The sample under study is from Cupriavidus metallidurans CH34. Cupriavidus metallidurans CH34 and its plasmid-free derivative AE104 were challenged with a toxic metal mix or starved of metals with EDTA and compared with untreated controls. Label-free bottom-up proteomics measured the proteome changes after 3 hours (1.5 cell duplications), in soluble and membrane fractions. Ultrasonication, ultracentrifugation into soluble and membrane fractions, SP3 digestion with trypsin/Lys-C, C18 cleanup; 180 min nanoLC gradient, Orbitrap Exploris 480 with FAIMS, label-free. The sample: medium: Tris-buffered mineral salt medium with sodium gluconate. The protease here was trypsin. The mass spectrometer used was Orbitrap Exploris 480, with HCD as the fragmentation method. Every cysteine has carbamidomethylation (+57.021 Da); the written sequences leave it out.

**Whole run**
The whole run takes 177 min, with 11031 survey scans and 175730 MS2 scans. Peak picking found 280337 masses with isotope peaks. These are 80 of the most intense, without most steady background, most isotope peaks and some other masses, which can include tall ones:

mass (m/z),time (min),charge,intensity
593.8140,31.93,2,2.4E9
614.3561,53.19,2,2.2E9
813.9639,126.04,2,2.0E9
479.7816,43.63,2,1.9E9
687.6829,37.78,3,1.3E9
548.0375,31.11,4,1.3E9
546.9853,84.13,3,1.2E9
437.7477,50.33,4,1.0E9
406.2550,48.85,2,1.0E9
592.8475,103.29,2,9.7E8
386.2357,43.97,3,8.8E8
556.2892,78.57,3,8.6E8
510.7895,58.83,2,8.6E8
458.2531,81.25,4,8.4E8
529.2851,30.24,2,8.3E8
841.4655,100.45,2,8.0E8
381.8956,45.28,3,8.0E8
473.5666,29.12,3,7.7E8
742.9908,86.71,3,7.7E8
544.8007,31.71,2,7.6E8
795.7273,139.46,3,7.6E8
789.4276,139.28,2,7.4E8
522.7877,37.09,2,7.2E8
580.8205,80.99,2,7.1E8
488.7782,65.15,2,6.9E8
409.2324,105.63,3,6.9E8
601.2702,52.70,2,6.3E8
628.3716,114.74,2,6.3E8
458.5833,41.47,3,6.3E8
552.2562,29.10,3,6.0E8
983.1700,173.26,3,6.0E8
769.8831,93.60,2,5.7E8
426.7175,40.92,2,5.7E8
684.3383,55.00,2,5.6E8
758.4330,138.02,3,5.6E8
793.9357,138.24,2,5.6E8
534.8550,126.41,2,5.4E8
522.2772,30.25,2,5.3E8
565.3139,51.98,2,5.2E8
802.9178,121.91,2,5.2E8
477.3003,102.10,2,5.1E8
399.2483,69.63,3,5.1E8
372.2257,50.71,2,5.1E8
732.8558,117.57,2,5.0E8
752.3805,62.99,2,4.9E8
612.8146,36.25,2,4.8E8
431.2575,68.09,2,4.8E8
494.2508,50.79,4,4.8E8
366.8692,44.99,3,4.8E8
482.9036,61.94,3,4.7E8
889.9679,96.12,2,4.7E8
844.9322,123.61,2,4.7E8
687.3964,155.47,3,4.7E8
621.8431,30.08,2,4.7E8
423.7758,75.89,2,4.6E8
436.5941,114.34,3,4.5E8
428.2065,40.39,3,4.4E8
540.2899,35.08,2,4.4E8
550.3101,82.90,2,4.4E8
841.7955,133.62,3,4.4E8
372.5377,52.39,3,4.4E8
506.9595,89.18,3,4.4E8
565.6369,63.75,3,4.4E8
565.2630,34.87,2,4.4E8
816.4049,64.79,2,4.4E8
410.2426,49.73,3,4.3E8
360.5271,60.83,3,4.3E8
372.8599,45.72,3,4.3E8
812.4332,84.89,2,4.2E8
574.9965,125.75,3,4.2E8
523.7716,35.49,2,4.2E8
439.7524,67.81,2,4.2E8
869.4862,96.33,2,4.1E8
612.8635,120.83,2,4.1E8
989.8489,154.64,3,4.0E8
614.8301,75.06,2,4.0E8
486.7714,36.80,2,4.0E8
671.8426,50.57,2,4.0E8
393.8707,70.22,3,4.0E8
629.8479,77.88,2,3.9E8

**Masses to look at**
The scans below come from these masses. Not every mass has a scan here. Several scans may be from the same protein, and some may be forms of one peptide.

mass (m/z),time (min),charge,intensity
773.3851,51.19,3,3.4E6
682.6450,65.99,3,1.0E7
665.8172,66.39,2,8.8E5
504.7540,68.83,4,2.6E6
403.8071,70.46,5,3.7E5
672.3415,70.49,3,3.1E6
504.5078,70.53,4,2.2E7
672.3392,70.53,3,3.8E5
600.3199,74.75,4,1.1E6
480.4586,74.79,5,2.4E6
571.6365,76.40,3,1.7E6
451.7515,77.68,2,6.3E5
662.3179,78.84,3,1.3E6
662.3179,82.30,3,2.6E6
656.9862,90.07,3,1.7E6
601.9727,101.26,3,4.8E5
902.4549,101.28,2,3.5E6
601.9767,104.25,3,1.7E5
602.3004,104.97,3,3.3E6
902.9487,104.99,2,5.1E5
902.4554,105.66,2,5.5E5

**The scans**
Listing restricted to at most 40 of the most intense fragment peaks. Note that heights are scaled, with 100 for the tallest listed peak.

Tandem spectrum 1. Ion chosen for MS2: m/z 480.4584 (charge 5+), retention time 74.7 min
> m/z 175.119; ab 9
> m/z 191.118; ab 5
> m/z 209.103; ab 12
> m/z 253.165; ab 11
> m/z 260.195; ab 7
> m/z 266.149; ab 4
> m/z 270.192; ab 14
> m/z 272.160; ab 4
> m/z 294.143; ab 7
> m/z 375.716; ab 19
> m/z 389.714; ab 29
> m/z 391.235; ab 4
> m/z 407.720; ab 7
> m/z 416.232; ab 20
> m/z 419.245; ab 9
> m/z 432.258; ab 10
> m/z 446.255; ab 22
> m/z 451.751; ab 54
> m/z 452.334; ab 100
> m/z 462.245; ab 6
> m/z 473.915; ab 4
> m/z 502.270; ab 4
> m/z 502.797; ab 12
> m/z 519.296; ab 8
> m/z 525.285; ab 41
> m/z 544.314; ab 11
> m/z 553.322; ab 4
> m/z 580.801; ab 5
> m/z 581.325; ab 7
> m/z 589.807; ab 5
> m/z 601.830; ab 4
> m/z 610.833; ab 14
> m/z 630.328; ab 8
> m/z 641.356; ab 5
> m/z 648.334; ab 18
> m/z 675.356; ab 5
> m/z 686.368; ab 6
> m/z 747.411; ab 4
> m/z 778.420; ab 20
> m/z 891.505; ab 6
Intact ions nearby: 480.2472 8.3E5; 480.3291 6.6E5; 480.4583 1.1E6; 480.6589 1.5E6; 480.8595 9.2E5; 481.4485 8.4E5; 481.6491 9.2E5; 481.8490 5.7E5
Candidate sequences:
1) LLREEHLLTN(deam)EFAQQRPFR [high, 98%]
Annotated peaks: 175.119 [y1] | 416.232 [y6++] | 451.751 [y7++] | 525.285 [y8++] | 589.807 [y9++] | 641.356 [b5] | 778.420 [b6] | 389.714 [b6++] | 891.505 [b7] | 446.255 [b7++] | 502.797 [b8++] | 553.322 [b9++] | 610.833 [b10++] | 675.356 [b11++] | 686.368 [y5-NH3] | 407.720 [y6-NH3++] | 580.801 [y9-H2O++] | 544.314 [b9-H2O++] | 601.830 [b10-H2O++] | 270.192 [int. LR]

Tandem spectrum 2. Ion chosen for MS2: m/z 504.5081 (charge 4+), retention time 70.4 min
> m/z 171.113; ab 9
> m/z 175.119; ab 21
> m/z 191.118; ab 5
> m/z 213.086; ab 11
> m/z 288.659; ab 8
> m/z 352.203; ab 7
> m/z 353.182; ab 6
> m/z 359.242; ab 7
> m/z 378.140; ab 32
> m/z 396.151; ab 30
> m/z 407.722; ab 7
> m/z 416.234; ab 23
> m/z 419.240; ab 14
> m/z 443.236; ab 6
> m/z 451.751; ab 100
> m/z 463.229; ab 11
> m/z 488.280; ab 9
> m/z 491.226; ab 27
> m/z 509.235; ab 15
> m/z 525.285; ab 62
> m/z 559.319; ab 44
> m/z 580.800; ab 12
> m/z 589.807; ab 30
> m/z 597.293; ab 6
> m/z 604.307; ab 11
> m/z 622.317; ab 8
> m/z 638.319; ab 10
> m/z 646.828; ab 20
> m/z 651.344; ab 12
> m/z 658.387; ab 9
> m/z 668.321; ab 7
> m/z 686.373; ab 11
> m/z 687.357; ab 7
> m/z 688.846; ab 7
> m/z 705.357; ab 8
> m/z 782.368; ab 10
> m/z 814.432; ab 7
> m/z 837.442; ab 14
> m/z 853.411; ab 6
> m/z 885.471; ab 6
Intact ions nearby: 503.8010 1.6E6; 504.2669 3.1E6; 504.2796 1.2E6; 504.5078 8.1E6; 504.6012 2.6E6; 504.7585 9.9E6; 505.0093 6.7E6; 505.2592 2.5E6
Relative to scan 1, the neutral mass is about 383.25 Da lighter. The peaks in common include that scan's y1, y6++, y7++, y8++ and y9++.
Candidate sequences:
1) EEHLLTNEFAQQRPFR [high, 99%]
Annotated peaks: 175.119 [y1] | 419.240 [y3] | 352.203 [y5++] | 416.234 [y6++] | 451.751 [y7++] | 525.285 [y8++] | 589.807 [y9++] | 646.828 [y10++] | 396.151 [b3] | 509.235 [b4] | 622.317 [b5] | 686.373 [y5-NH3] | 814.432 [y6-NH3] | 407.722 [y6-NH3++] | 885.471 [y7-NH3] | 443.236 [y7-NH3++] | 580.800 [y9-H2O++] | 638.319 [y10-NH3++] | 378.140 [b3-H2O] | 491.226 [b4-H2O] | 604.307 [b5-H2O] | 705.357 [b6-H2O] | 353.182 [b6-H2O++]

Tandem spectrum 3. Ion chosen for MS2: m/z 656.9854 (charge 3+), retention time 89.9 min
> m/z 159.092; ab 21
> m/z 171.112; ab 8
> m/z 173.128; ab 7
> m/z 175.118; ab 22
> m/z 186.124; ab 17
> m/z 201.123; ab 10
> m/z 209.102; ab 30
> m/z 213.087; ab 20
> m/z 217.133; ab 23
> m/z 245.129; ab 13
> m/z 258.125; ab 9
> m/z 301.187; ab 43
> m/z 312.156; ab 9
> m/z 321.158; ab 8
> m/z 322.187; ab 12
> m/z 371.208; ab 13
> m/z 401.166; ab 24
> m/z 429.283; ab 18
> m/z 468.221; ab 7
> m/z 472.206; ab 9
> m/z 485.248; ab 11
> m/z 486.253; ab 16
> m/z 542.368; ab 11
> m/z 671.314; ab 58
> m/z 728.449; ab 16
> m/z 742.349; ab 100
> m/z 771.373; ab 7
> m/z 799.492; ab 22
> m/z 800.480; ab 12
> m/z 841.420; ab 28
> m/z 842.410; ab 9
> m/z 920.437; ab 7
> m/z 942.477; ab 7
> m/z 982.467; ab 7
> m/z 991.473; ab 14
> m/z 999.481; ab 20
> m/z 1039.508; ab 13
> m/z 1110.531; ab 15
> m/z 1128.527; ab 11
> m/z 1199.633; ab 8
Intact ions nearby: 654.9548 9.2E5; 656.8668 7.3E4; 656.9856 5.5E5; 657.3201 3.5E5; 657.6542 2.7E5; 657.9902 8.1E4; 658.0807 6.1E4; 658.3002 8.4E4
Candidate sequences:
1) GKWGTPDVEGTVAGEFYR [high, 99%]
Annotated peaks: 175.118 [y1] | 485.248 [y3] | 671.314 [y5] | 942.477 [y8] | 999.481 [y9] | 186.124 [b2] | 742.349 [b7] | 841.420 [b8] | 1128.527 [b11] | 321.158 [y2-NH3] | 468.221 [y3-NH3] | 982.467 [y9-NH3] | 1110.531 [b11-H2O] | 171.112 [int. VA] | 173.128 [int. TV-CO] | 201.123 [int. TV] | 213.087 [int. PD] | 312.156 [int. PDV] | 401.166 [int. DVEG] | 159.092 [Imm-W]

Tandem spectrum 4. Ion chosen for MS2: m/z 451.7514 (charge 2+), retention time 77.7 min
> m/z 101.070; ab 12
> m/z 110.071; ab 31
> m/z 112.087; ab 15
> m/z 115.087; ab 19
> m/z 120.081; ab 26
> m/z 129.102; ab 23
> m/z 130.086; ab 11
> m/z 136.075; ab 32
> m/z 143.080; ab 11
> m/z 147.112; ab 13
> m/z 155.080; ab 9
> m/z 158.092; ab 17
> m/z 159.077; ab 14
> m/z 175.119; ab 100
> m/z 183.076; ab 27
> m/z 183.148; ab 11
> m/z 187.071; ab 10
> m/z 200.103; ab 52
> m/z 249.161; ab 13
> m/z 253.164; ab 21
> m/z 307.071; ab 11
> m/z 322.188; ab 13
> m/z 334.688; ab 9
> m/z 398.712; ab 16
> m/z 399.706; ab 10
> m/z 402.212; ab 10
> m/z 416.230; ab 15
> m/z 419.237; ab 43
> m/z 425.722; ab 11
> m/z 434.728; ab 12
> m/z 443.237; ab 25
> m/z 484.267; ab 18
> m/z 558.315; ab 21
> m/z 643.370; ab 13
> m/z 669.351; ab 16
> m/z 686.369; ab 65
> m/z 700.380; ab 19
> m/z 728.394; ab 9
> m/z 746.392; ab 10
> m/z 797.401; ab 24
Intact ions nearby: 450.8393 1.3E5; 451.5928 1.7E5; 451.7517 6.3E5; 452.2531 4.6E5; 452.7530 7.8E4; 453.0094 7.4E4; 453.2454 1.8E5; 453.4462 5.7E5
Against scan 2, the neutral mass is about 1112.52 Da lighter. The peaks in common include scan 2's y1, y3 and y6++.
Candidate sequences:
1) AQQRPFR [high, 98%]
Annotated peaks: 175.119 [y1] | 322.188 [y2] | 419.237 [y3] | 416.230 [y6++] | 200.103 [b2] | 484.267 [b4] | 728.394 [b6] | 158.092 [y1-NH3] | 402.212 [y3-NH3] | 558.315 [y4-NH3] | 686.369 [y5-NH3] | 183.076 [b2-NH3] | 443.237 [p-NH3++] | 101.070 [Imm-Q] | 112.087 [Imm-R-NH3] | 120.081 [Imm-F]

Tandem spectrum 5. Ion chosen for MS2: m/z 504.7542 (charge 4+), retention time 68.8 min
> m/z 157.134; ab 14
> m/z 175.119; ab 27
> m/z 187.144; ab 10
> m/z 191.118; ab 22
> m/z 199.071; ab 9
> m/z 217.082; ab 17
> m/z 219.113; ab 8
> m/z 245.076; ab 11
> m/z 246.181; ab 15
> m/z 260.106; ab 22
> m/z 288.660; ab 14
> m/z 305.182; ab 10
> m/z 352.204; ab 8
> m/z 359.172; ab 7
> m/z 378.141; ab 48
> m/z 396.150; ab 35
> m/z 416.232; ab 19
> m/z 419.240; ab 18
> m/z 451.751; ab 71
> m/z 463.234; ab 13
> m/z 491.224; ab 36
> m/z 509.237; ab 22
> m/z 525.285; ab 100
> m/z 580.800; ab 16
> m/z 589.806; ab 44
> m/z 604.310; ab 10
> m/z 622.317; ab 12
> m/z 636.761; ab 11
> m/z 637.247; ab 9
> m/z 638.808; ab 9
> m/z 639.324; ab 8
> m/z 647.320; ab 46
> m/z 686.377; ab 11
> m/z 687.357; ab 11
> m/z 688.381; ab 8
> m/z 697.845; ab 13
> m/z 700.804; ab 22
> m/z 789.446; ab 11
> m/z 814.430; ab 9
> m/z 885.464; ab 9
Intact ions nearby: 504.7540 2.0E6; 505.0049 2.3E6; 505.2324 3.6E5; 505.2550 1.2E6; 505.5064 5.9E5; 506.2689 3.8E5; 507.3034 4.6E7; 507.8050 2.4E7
Against scan 2, this peptide measures about 0.98 Da heavier. Shared peaks include that scan's b5, y1, y3, y5++, y6++, y7++, y8++ and y9++. Moved by the same mass, divided by the ion's charge: scan 2's y10++ to 647.320.
Candidate sequences:
1) EEHLLTN(deam)EFAQQRPFR [high, 99%]
Annotated peaks: 175.119 [y1] | 419.240 [y3] | 352.204 [y5++] | 416.232 [y6++] | 451.751 [y7++] | 525.285 [y8++] | 589.806 [y9++] | 647.320 [y10++] | 697.845 [y11++] | 396.150 [b3] | 509.237 [b4] | 622.317 [b5] | 686.377 [y5-NH3] | 814.430 [y6-NH3] | 885.464 [y7-NH3] | 580.800 [y9-H2O++] | 638.808 [y10-NH3++] | 378.141 [b3-H2O] | 491.224 [b4-H2O] | 604.310 [b5-H2O] | 191.118 [int. FA-CO] | 199.071 [int. TN(deam)-H2O] | 217.082 [int. TN(deam)] | 219.113 [int. FA] | 245.076 [int. N(deam)E]

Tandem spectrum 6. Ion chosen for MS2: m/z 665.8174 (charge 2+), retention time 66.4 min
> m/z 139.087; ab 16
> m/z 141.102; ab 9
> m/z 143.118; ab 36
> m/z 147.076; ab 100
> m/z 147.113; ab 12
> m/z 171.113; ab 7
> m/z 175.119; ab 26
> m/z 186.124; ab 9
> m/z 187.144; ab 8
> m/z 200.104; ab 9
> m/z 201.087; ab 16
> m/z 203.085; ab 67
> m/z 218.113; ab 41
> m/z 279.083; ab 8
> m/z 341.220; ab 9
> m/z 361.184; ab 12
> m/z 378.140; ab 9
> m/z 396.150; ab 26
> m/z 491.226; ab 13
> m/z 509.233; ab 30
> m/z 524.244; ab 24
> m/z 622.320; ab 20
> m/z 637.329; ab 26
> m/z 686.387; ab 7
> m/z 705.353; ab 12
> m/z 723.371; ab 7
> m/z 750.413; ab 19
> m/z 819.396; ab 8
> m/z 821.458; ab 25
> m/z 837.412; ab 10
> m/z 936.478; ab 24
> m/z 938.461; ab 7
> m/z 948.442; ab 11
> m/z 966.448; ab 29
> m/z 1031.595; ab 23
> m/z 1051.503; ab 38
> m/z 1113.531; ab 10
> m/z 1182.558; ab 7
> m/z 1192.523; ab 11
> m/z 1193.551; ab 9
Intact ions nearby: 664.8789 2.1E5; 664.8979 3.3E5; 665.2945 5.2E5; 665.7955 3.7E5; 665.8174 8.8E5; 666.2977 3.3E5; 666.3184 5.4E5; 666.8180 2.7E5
Relative to scan 2, the neutral mass is about 684.38 Da lighter. Shared peaks include that scan's b3, b4 and b5.
Candidate sequences:
1) EEHLLTNEFAQ [high, 99%]
Annotated peaks: 147.076 [y1] | 218.113 [y2] | 396.150 [b3] | 509.233 [b4] | 622.320 [b5] | 723.371 [b6] | 837.412 [b7] | 966.448 [b8] | 1113.531 [b9] | 200.104 [y2-H2O] | 201.087 [y2-NH3] | 378.140 [b3-H2O] | 491.226 [b4-H2O] | 705.353 [b6-H2O] | 819.396 [b7-H2O] | 948.442 [b8-H2O] | 938.461 [a8]

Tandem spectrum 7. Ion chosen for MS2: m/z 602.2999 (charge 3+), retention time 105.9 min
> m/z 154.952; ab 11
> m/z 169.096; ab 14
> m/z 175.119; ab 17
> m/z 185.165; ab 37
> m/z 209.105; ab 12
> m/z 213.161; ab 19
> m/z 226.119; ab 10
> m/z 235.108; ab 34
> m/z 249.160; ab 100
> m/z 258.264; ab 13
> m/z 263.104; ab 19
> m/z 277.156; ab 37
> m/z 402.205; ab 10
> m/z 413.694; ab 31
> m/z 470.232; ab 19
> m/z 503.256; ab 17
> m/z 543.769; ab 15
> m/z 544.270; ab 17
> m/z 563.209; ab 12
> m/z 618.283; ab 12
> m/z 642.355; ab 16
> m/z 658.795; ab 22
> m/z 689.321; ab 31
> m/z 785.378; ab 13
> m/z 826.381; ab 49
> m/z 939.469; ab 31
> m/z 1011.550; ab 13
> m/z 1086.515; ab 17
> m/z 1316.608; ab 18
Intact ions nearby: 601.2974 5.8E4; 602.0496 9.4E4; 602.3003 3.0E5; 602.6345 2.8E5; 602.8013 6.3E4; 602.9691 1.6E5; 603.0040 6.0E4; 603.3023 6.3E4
Candidate sequences:
1) YIVIDN(deam)FLHADQAER [fairly high, 90%]
Annotated peaks: 175.119 [y1] | 503.256 [y4] | 618.283 [y5] | 689.321 [y6] | 826.381 [y7] | 413.694 [y7++] | 939.469 [y8] | 470.232 [y8++] | 543.769 [y9++] | 658.795 [y11++] | 277.156 [b2] | 249.160 [a2] | 185.165 [int. IV-CO] | 209.105 [int. HA] | 213.161 [int. IV] | 235.108 [int. N(deam)F-CO] | 263.104 [int. N(deam)F] | 544.270 [y9++ isotope]

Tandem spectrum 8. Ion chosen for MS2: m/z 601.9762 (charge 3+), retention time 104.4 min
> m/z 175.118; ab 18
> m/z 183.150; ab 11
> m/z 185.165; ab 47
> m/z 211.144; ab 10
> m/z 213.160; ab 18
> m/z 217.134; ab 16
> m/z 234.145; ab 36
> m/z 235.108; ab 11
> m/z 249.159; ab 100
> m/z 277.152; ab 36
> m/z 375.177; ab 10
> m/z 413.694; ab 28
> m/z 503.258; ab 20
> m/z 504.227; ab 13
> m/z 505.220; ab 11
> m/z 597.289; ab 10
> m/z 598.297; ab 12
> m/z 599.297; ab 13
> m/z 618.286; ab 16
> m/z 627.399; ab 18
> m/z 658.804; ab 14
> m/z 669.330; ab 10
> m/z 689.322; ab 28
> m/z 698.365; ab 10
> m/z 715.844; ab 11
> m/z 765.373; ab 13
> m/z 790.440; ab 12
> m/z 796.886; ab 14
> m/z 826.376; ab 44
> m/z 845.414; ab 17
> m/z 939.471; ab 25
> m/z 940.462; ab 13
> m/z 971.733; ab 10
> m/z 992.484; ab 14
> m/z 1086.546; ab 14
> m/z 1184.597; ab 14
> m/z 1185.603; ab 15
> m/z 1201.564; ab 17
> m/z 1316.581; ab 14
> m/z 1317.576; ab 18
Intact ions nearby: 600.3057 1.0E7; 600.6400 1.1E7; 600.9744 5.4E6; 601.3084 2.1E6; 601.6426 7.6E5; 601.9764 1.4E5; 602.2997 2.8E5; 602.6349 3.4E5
Relative to scan 7, the neutral mass is about 0.97 Da lighter. Recurring here: that scan's b2, y1, y4, y5, y6, y7, y7++ and y8.
Candidate sequences:
1) YIVIDNFLHADQAER [fairly high, 90%]
Annotated peaks: 175.118 [y1] | 503.258 [y4] | 618.286 [y5] | 689.322 [y6] | 826.376 [y7] | 413.694 [y7++] | 939.471 [y8] | 1086.546 [y9] | 277.152 [b2] | 249.159 [a2] | 185.165 [int. IV-CO] | 213.160 [int. IV]

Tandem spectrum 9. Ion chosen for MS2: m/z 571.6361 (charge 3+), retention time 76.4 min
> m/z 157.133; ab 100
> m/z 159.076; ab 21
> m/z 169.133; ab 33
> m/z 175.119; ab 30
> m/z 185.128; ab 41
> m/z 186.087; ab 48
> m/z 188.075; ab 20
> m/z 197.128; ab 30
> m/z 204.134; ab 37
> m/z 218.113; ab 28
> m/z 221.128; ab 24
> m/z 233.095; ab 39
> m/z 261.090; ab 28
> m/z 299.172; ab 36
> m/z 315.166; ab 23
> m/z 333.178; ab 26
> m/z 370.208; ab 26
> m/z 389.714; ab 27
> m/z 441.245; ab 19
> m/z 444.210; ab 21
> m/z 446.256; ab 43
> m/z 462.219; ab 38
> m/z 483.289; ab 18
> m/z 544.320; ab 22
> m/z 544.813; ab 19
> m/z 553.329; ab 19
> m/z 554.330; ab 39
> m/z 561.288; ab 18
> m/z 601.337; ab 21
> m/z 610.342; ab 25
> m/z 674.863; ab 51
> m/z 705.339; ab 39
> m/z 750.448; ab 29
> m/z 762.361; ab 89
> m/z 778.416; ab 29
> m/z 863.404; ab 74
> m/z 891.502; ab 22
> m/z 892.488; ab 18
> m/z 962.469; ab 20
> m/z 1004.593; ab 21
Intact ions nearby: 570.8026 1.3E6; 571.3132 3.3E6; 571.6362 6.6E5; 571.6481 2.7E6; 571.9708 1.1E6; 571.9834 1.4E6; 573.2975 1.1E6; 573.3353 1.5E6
Compared with scan 6, this peptide measures about 382.27 Da heavier. Shared peaks include scan 6's y2. Shifted by that mass: that scan's b3 to 778.416 (b6 here), b4 to 891.502 (b7 here), b5 to 1004.593 (b8 here).
Candidate sequences:
1) LLREEHLLTNEFAQ [high, 99%]
Annotated peaks: 218.113 [y2] | 778.416 [b6] | 389.714 [b6++] | 891.502 [b7] | 446.256 [b7++] | 1004.593 [b8] | 553.329 [b9++] | 610.342 [b10++] | 674.863 [b11++] | 544.320 [b9-H2O++] | 544.813 [b9-NH3++] | 601.337 [b10-H2O++]

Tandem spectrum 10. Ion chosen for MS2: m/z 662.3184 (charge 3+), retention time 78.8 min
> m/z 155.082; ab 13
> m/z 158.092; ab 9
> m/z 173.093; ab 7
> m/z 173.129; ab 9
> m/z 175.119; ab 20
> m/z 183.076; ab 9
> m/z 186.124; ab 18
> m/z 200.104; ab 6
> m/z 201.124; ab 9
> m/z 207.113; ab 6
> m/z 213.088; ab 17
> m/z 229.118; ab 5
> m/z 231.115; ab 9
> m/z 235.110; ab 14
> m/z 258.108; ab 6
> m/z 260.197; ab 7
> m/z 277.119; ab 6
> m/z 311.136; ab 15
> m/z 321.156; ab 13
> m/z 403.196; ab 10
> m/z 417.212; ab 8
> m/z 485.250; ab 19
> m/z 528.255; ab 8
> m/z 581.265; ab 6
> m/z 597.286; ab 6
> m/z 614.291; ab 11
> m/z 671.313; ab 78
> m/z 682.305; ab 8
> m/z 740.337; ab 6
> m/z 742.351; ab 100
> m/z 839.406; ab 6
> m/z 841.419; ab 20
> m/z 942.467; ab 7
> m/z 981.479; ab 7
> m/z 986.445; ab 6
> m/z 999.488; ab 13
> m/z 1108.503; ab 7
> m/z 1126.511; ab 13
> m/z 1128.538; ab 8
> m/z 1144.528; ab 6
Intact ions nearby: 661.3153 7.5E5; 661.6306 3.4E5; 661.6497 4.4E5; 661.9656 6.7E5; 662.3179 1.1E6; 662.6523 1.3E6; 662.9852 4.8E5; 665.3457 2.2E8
Relative to scan 3, the neutral mass is about 16.00 Da heavier. Shared peaks include that scan's b2, y1, y3, y5, y8 and y9. Moved by the same mass: that scan's b11 to 1144.528.
Candidate sequences:
1) GKW(ox)GTPDVEGTVAGEFYR [medium, 70%]
2) other [very low, 30%]
Annotated peaks: 175.119 [y1] | 485.250 [y3] | 614.291 [y4] | 671.313 [y5] | 742.351 [y6] | 841.419 [y7] | 942.467 [y8] | 999.488 [y9] | 1128.538 [y10] | 186.124 [b2] | 1144.528 [b11] | 158.092 [y1-NH3] | 321.156 [y2-NH3] | 981.479 [y9-H2O] | 528.255 [b5-H2O] | 740.337 [b7-H2O] | 839.406 [b8-H2O] | 1126.511 [b11-H2O] | 173.129 [int. TV-CO] | 201.124 [int. TV] | 213.088 [int. PD] | 229.118 [int. VE] | 258.108 [int. AGE] | 277.119 [int. EF] | 311.136 [int. FY]

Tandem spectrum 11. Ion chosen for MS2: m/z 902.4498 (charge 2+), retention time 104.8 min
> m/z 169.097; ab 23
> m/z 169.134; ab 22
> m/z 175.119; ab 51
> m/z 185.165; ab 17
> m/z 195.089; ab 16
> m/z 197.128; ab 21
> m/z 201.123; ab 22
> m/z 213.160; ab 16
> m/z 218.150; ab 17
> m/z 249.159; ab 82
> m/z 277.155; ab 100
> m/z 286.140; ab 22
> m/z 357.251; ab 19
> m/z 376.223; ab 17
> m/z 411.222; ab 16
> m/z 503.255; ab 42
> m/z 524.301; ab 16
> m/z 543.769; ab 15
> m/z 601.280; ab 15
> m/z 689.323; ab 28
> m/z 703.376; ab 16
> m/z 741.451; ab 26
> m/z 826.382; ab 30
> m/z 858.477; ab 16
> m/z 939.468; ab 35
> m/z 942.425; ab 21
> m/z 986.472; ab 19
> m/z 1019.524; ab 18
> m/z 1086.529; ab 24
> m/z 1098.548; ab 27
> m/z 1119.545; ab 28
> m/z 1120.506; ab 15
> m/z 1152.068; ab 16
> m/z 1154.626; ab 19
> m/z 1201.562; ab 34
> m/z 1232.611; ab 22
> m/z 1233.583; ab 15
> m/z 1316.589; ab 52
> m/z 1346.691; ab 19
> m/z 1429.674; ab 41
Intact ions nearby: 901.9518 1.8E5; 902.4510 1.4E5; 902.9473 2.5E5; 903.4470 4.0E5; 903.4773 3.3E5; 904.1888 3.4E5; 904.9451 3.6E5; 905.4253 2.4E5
The same neutral mass as scan 8, at another charge and at about the same time. The peaks in common include scan 8's b2, y1, y4, y6, y7, y8 and y9.
Candidate sequences:
1) YIVIDNFLHADQAER [fairly high, 85%]
2) other [very low, 15%]
Annotated peaks: 175.119 [y1] | 503.255 [y4] | 689.323 [y6] | 826.382 [y7] | 939.468 [y8] | 1086.529 [y9] | 543.769 [y9++] | 277.155 [b2] | 376.223 [b3] | 249.159 [a2] | 185.165 [int. IV-CO] | 213.160 [int. IV]

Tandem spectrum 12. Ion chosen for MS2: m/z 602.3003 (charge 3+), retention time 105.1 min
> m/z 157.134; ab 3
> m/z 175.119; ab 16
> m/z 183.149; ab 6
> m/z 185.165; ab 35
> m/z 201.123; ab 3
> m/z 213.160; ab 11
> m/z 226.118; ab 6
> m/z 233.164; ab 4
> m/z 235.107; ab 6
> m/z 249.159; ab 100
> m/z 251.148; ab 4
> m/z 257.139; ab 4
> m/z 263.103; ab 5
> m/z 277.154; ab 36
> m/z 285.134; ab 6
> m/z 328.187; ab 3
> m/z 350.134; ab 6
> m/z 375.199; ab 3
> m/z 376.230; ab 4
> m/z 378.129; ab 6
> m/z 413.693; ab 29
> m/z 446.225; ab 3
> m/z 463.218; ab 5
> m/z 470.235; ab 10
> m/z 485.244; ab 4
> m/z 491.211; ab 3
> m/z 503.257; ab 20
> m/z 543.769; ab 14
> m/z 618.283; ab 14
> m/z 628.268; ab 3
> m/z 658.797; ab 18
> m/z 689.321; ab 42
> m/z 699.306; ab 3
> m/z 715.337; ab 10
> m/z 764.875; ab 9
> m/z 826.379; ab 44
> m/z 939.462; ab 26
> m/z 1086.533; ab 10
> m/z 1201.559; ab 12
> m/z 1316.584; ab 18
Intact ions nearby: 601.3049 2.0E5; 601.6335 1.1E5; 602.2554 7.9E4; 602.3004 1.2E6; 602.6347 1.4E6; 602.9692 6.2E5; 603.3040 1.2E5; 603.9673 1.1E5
Same precursor as scan 7. Shared peaks include that scan's y5, y6, y7, y7++, y8, y8++, y9++ and y11++.
Candidate sequences:
1) YIVIDN(deam)FLHADQAER [high, 99%]
Annotated peaks: 175.119 [y1] | 375.199 [y3] | 503.257 [y4] | 618.283 [y5] | 689.321 [y6] | 826.379 [y7] | 413.693 [y7++] | 939.462 [y8] | 470.235 [y8++] | 1086.533 [y9] | 543.769 [y9++] | 1201.559 [y10] | 1316.584 [y11] | 658.797 [y11++] | 715.337 [y12++] | 764.875 [y13++] | 277.154 [b2] | 485.244 [y4-H2O] | 249.159 [a2] | 185.165 [int. IV-CO] | 213.160 [int. IV] | 235.107 [int. N(deam)F-CO] | 251.148 [int. LH] | 263.103 [int. N(deam)F] | 328.187 [int. VID] | 378.129 [int. DN(deam)F] | 491.211 [int. IDN(deam)F]

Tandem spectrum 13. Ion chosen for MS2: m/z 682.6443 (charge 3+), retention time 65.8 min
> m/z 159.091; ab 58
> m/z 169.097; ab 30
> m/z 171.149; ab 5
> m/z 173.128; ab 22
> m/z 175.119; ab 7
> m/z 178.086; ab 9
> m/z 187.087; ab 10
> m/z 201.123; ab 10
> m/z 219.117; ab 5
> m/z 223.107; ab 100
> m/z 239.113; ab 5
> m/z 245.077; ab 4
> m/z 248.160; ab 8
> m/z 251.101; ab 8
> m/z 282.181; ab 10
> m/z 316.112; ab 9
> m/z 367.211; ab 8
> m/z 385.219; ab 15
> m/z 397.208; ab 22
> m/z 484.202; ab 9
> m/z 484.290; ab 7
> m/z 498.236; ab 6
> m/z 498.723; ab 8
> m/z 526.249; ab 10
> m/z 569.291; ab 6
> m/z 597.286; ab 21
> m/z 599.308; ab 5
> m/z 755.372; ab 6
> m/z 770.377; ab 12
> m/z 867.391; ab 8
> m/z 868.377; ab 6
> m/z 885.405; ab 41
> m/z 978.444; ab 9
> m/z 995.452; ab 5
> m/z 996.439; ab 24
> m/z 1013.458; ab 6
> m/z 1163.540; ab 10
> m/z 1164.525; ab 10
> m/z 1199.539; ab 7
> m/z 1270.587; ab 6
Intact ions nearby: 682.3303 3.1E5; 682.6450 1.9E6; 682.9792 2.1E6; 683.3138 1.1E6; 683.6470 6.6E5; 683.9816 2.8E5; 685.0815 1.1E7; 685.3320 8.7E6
Candidate sequences:
1) SYPAIDEAWQN(deam)GNDVHTK [fairly high, 95%]
Annotated peaks: 248.160 [y2] | 385.219 [y3] | 484.290 [y4] | 599.308 [y5] | 770.377 [y7] | 885.405 [y8] | 1013.458 [y9] | 1199.539 [y10] | 1270.587 [y11] | 251.101 [b2] | 367.211 [y3-H2O] | 867.391 [y8-H2O] | 868.377 [y8-NH3] | 995.452 [y9-H2O] | 996.439 [y9-NH3] | 498.236 [y9-H2O++] | 498.723 [y9-NH3++] | 223.107 [a2] | 169.097 [int. PA] | 239.113 [int. HT] | 245.077 [int. DE] | 282.181 [int. PAI] | 316.112 [int. DEA] | 397.208 [int. PAID] | 526.249 [int. PAIDE] | 597.286 [int. PAIDEA] | 159.091 [Imm-W]

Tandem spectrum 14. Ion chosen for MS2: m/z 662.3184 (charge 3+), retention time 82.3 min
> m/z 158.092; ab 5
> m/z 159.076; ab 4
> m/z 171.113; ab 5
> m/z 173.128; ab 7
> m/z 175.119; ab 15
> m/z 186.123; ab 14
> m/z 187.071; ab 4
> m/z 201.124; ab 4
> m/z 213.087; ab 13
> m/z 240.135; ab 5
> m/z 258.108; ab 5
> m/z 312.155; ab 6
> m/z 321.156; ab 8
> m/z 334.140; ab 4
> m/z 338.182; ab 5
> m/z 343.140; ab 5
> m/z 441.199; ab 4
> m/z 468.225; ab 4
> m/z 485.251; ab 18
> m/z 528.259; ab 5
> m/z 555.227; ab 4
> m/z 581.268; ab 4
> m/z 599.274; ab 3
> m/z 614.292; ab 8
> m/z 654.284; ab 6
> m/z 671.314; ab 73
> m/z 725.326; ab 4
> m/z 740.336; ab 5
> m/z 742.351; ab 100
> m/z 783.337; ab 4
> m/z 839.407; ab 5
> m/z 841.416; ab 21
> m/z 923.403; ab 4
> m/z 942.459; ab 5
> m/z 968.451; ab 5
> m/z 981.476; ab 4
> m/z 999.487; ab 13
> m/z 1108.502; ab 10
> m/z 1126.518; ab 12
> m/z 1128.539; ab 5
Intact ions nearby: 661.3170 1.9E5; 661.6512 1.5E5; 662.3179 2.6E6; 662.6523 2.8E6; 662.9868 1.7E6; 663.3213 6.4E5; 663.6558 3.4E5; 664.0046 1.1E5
Relative to scan 3, this peptide measures about 16.00 Da heavier. The peaks in common include that scan's b2, y1, y3, y5, y8 and y9.
Candidate sequences:
1) GKW(ox)GTPDVEGTVAGEFYR [medium, 65%]
2) other [very low, 35%]
Annotated peaks: 175.119 [y1] | 338.182 [y2] | 485.251 [y3] | 614.292 [y4] | 671.314 [y5] | 742.351 [y6] | 841.416 [y7] | 942.459 [y8] | 999.487 [y9] | 1128.539 [y10] | 186.123 [b2] | 158.092 [y1-NH3] | 321.156 [y2-NH3] | 468.225 [y3-NH3] | 654.284 [y5-NH3] | 725.326 [y6-NH3] | 981.476 [y9-H2O] | 528.259 [b5-H2O] | 740.336 [b7-H2O] | 839.407 [b8-H2O] | 968.451 [b9-H2O] | 1126.518 [b11-H2O] | 159.076 [int. GT] | 171.113 [int. VA] | 173.128 [int. TV-CO] | 187.071 [int. EG] | 201.124 [int. TV] | 213.087 [int. PD] | 258.108 [int. AGE] | 312.155 [int. PDV] | 334.140 [int. GEF] | 441.199 [int. PDVE]

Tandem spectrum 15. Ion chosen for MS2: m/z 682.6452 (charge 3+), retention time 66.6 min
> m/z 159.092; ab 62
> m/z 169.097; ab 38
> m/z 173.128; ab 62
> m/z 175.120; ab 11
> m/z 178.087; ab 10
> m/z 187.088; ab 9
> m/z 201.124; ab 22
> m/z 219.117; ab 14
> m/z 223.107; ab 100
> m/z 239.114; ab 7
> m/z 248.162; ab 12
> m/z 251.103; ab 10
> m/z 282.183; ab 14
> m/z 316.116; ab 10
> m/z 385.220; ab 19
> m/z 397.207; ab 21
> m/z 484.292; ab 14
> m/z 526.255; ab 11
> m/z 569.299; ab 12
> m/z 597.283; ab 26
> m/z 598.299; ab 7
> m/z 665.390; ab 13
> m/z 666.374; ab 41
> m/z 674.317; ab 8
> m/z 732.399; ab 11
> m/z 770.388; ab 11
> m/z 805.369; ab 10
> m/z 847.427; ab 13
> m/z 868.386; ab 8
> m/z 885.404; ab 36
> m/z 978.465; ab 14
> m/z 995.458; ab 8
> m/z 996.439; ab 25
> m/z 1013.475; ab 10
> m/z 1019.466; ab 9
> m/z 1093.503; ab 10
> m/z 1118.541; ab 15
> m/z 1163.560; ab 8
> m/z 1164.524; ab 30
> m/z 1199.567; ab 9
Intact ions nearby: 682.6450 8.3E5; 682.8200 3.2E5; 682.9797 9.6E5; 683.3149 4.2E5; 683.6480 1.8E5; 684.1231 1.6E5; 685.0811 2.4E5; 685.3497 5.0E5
Same precursor as scan 13. Recurring here: scan 13's b2, y2, y3, y4, y7, y8 and y9.
Candidate sequences:
1) SYPAIDEAWQN(deam)GNDVHTK [fairly high, 85%]
2) other [very low, 15%]
Annotated peaks: 248.162 [y2] | 385.220 [y3] | 484.292 [y4] | 770.388 [y7] | 885.404 [y8] | 1013.475 [y9] | 1199.567 [y10] | 251.103 [b2] | 868.386 [y8-NH3] | 995.458 [y9-H2O] | 996.439 [y9-NH3] | 805.369 [y14-H2O++] | 223.107 [a2] | 169.097 [int. PA] | 239.114 [int. HT] | 282.183 [int. PAI] | 316.116 [int. DEA] | 526.255 [int. PAIDE] | 159.092 [Imm-W]

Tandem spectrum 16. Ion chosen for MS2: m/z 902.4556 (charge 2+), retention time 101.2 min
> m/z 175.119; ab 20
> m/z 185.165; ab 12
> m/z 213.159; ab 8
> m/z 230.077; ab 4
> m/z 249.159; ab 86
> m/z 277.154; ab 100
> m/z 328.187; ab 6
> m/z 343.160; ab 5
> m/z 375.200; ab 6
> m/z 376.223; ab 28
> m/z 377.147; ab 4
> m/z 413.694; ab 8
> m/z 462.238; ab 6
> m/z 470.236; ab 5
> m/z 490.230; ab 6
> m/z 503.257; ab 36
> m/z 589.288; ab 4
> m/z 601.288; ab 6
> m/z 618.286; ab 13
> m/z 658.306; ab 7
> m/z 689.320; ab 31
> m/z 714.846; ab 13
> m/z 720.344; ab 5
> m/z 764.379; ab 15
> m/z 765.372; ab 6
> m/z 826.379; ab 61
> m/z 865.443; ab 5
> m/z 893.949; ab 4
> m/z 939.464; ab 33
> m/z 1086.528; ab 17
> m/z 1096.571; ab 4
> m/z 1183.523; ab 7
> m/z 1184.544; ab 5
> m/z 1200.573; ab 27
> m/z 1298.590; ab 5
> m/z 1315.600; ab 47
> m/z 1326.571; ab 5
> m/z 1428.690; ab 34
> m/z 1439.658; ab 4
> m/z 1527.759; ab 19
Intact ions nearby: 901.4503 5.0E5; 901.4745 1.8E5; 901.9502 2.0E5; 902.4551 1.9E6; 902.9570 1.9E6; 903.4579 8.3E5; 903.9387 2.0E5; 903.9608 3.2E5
The same neutral mass as scan 8, at another charge, but 3 min earlier. The peaks in common include that scan's y1, y4, y5, y6, y7, y7++, y8 and y9.
Candidate sequences:
1) YIVIDNFLHADQAER [high, 99%]
Annotated peaks: 175.119 [y1] | 375.200 [y3] | 503.257 [y4] | 618.286 [y5] | 689.320 [y6] | 826.379 [y7] | 413.694 [y7++] | 939.464 [y8] | 470.236 [y8++] | 1086.528 [y9] | 1200.573 [y10] | 1315.600 [y11] | 658.306 [y11++] | 1428.690 [y12] | 714.846 [y12++] | 1527.759 [y13] | 764.379 [y13++] | 277.154 [b2] | 376.223 [b3] | 865.443 [b7] | 249.159 [a2] | 893.949 [p-NH3++] | 185.165 [int. IV-CO] | 213.159 [int. IV] | 230.077 [int. DN] | 328.187 [int. VID] | 343.160 [int. IDN] | 377.147 [int. DNF] | 490.230 [int. IDNF]

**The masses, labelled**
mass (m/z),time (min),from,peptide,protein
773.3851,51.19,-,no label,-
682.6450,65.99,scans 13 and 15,SYPAIDEAWQN(deam)GNDVHTK,Prolyl 4-hydroxylase alpha subunit Fe(2+) 2OG dioxygenase domain-containing protein (Q1LKA2)
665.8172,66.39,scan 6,EEHLLTNEFAQ,Prolyl 4-hydroxylase alpha subunit Fe(2+) 2OG dioxygenase domain-containing protein (Q1LKA2)
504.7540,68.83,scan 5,EEHLLTN(deam)EFAQQRPFR,Prolyl 4-hydroxylase alpha subunit Fe(2+) 2OG dioxygenase domain-containing protein (Q1LKA2)
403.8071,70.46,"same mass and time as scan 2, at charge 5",EEHLLTNEFAQQRPFR,Prolyl 4-hydroxylase alpha subunit Fe(2+) 2OG dioxygenase domain-containing protein (Q1LKA2)
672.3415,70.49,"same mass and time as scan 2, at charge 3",EEHLLTNEFAQQRPFR,Prolyl 4-hydroxylase alpha subunit Fe(2+) 2OG dioxygenase domain-containing protein (Q1LKA2)
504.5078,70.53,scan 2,EEHLLTNEFAQQRPFR,Prolyl 4-hydroxylase alpha subunit Fe(2+) 2OG dioxygenase domain-containing protein (Q1LKA2)
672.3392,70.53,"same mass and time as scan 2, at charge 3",EEHLLTNEFAQQRPFR,Prolyl 4-hydroxylase alpha subunit Fe(2+) 2OG dioxygenase domain-containing protein (Q1LKA2)
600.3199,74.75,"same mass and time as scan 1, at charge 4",LLREEHLLTN(deam)EFAQQRPFR,Prolyl 4-hydroxylase alpha subunit Fe(2+) 2OG dioxygenase domain-containing protein (Q1LKA2)
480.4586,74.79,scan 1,LLREEHLLTN(deam)EFAQQRPFR,Prolyl 4-hydroxylase alpha subunit Fe(2+) 2OG dioxygenase domain-containing protein (Q1LKA2)
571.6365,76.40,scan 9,LLREEHLLTNEFAQ,Prolyl 4-hydroxylase alpha subunit Fe(2+) 2OG dioxygenase domain-containing protein (Q1LKA2)
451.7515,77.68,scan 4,AQQRPFR,Prolyl 4-hydroxylase alpha subunit Fe(2+) 2OG dioxygenase domain-containing protein (Q1LKA2)
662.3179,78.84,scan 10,GKW(ox)GTPDVEGTVAGEFYR (uncertain),"Prolyl 4-hydroxylase alpha subunit Fe(2+) 2OG dioxygenase domain-containing protein (Q1LKA2), if the peptide is right"
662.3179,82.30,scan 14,GKW(ox)GTPDVEGTVAGEFYR (uncertain),"Prolyl 4-hydroxylase alpha subunit Fe(2+) 2OG dioxygenase domain-containing protein (Q1LKA2), if the peptide is right"
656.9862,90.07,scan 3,GKWGTPDVEGTVAGEFYR,Prolyl 4-hydroxylase alpha subunit Fe(2+) 2OG dioxygenase domain-containing protein (Q1LKA2)
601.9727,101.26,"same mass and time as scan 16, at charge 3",YIVIDNFLHADQAER,Prolyl 4-hydroxylase alpha subunit Fe(2+) 2OG dioxygenase domain-containing protein (Q1LKA2)
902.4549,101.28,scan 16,YIVIDNFLHADQAER,Prolyl 4-hydroxylase alpha subunit Fe(2+) 2OG dioxygenase domain-containing protein (Q1LKA2)
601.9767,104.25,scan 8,YIVIDNFLHADQAER,Prolyl 4-hydroxylase alpha subunit Fe(2+) 2OG dioxygenase domain-containing protein (Q1LKA2)
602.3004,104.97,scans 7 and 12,YIVIDN(deam)FLHADQAER,Prolyl 4-hydroxylase alpha subunit Fe(2+) 2OG dioxygenase domain-containing protein (Q1LKA2)
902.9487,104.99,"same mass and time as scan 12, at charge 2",YIVIDN(deam)FLHADQAER,Prolyl 4-hydroxylase alpha subunit Fe(2+) 2OG dioxygenase domain-containing protein (Q1LKA2)
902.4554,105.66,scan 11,YIVIDNFLHADQAER,Prolyl 4-hydroxylase alpha subunit Fe(2+) 2OG dioxygenase domain-containing protein (Q1LKA2)

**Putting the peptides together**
- Scans 1, 2, 3, 4, 5, 6, 7, 8, 9, 11, 12, 13, 15 and 16: 8 peptides of Prolyl 4-hydroxylase alpha subunit Fe(2+) 2OG dioxygenase domain-containing protein (Rmet_2547, Q1LKA2). These scans cover residues 26-59 and 63-98 of its 277 residues. Scans 10 and 14 may belong here too.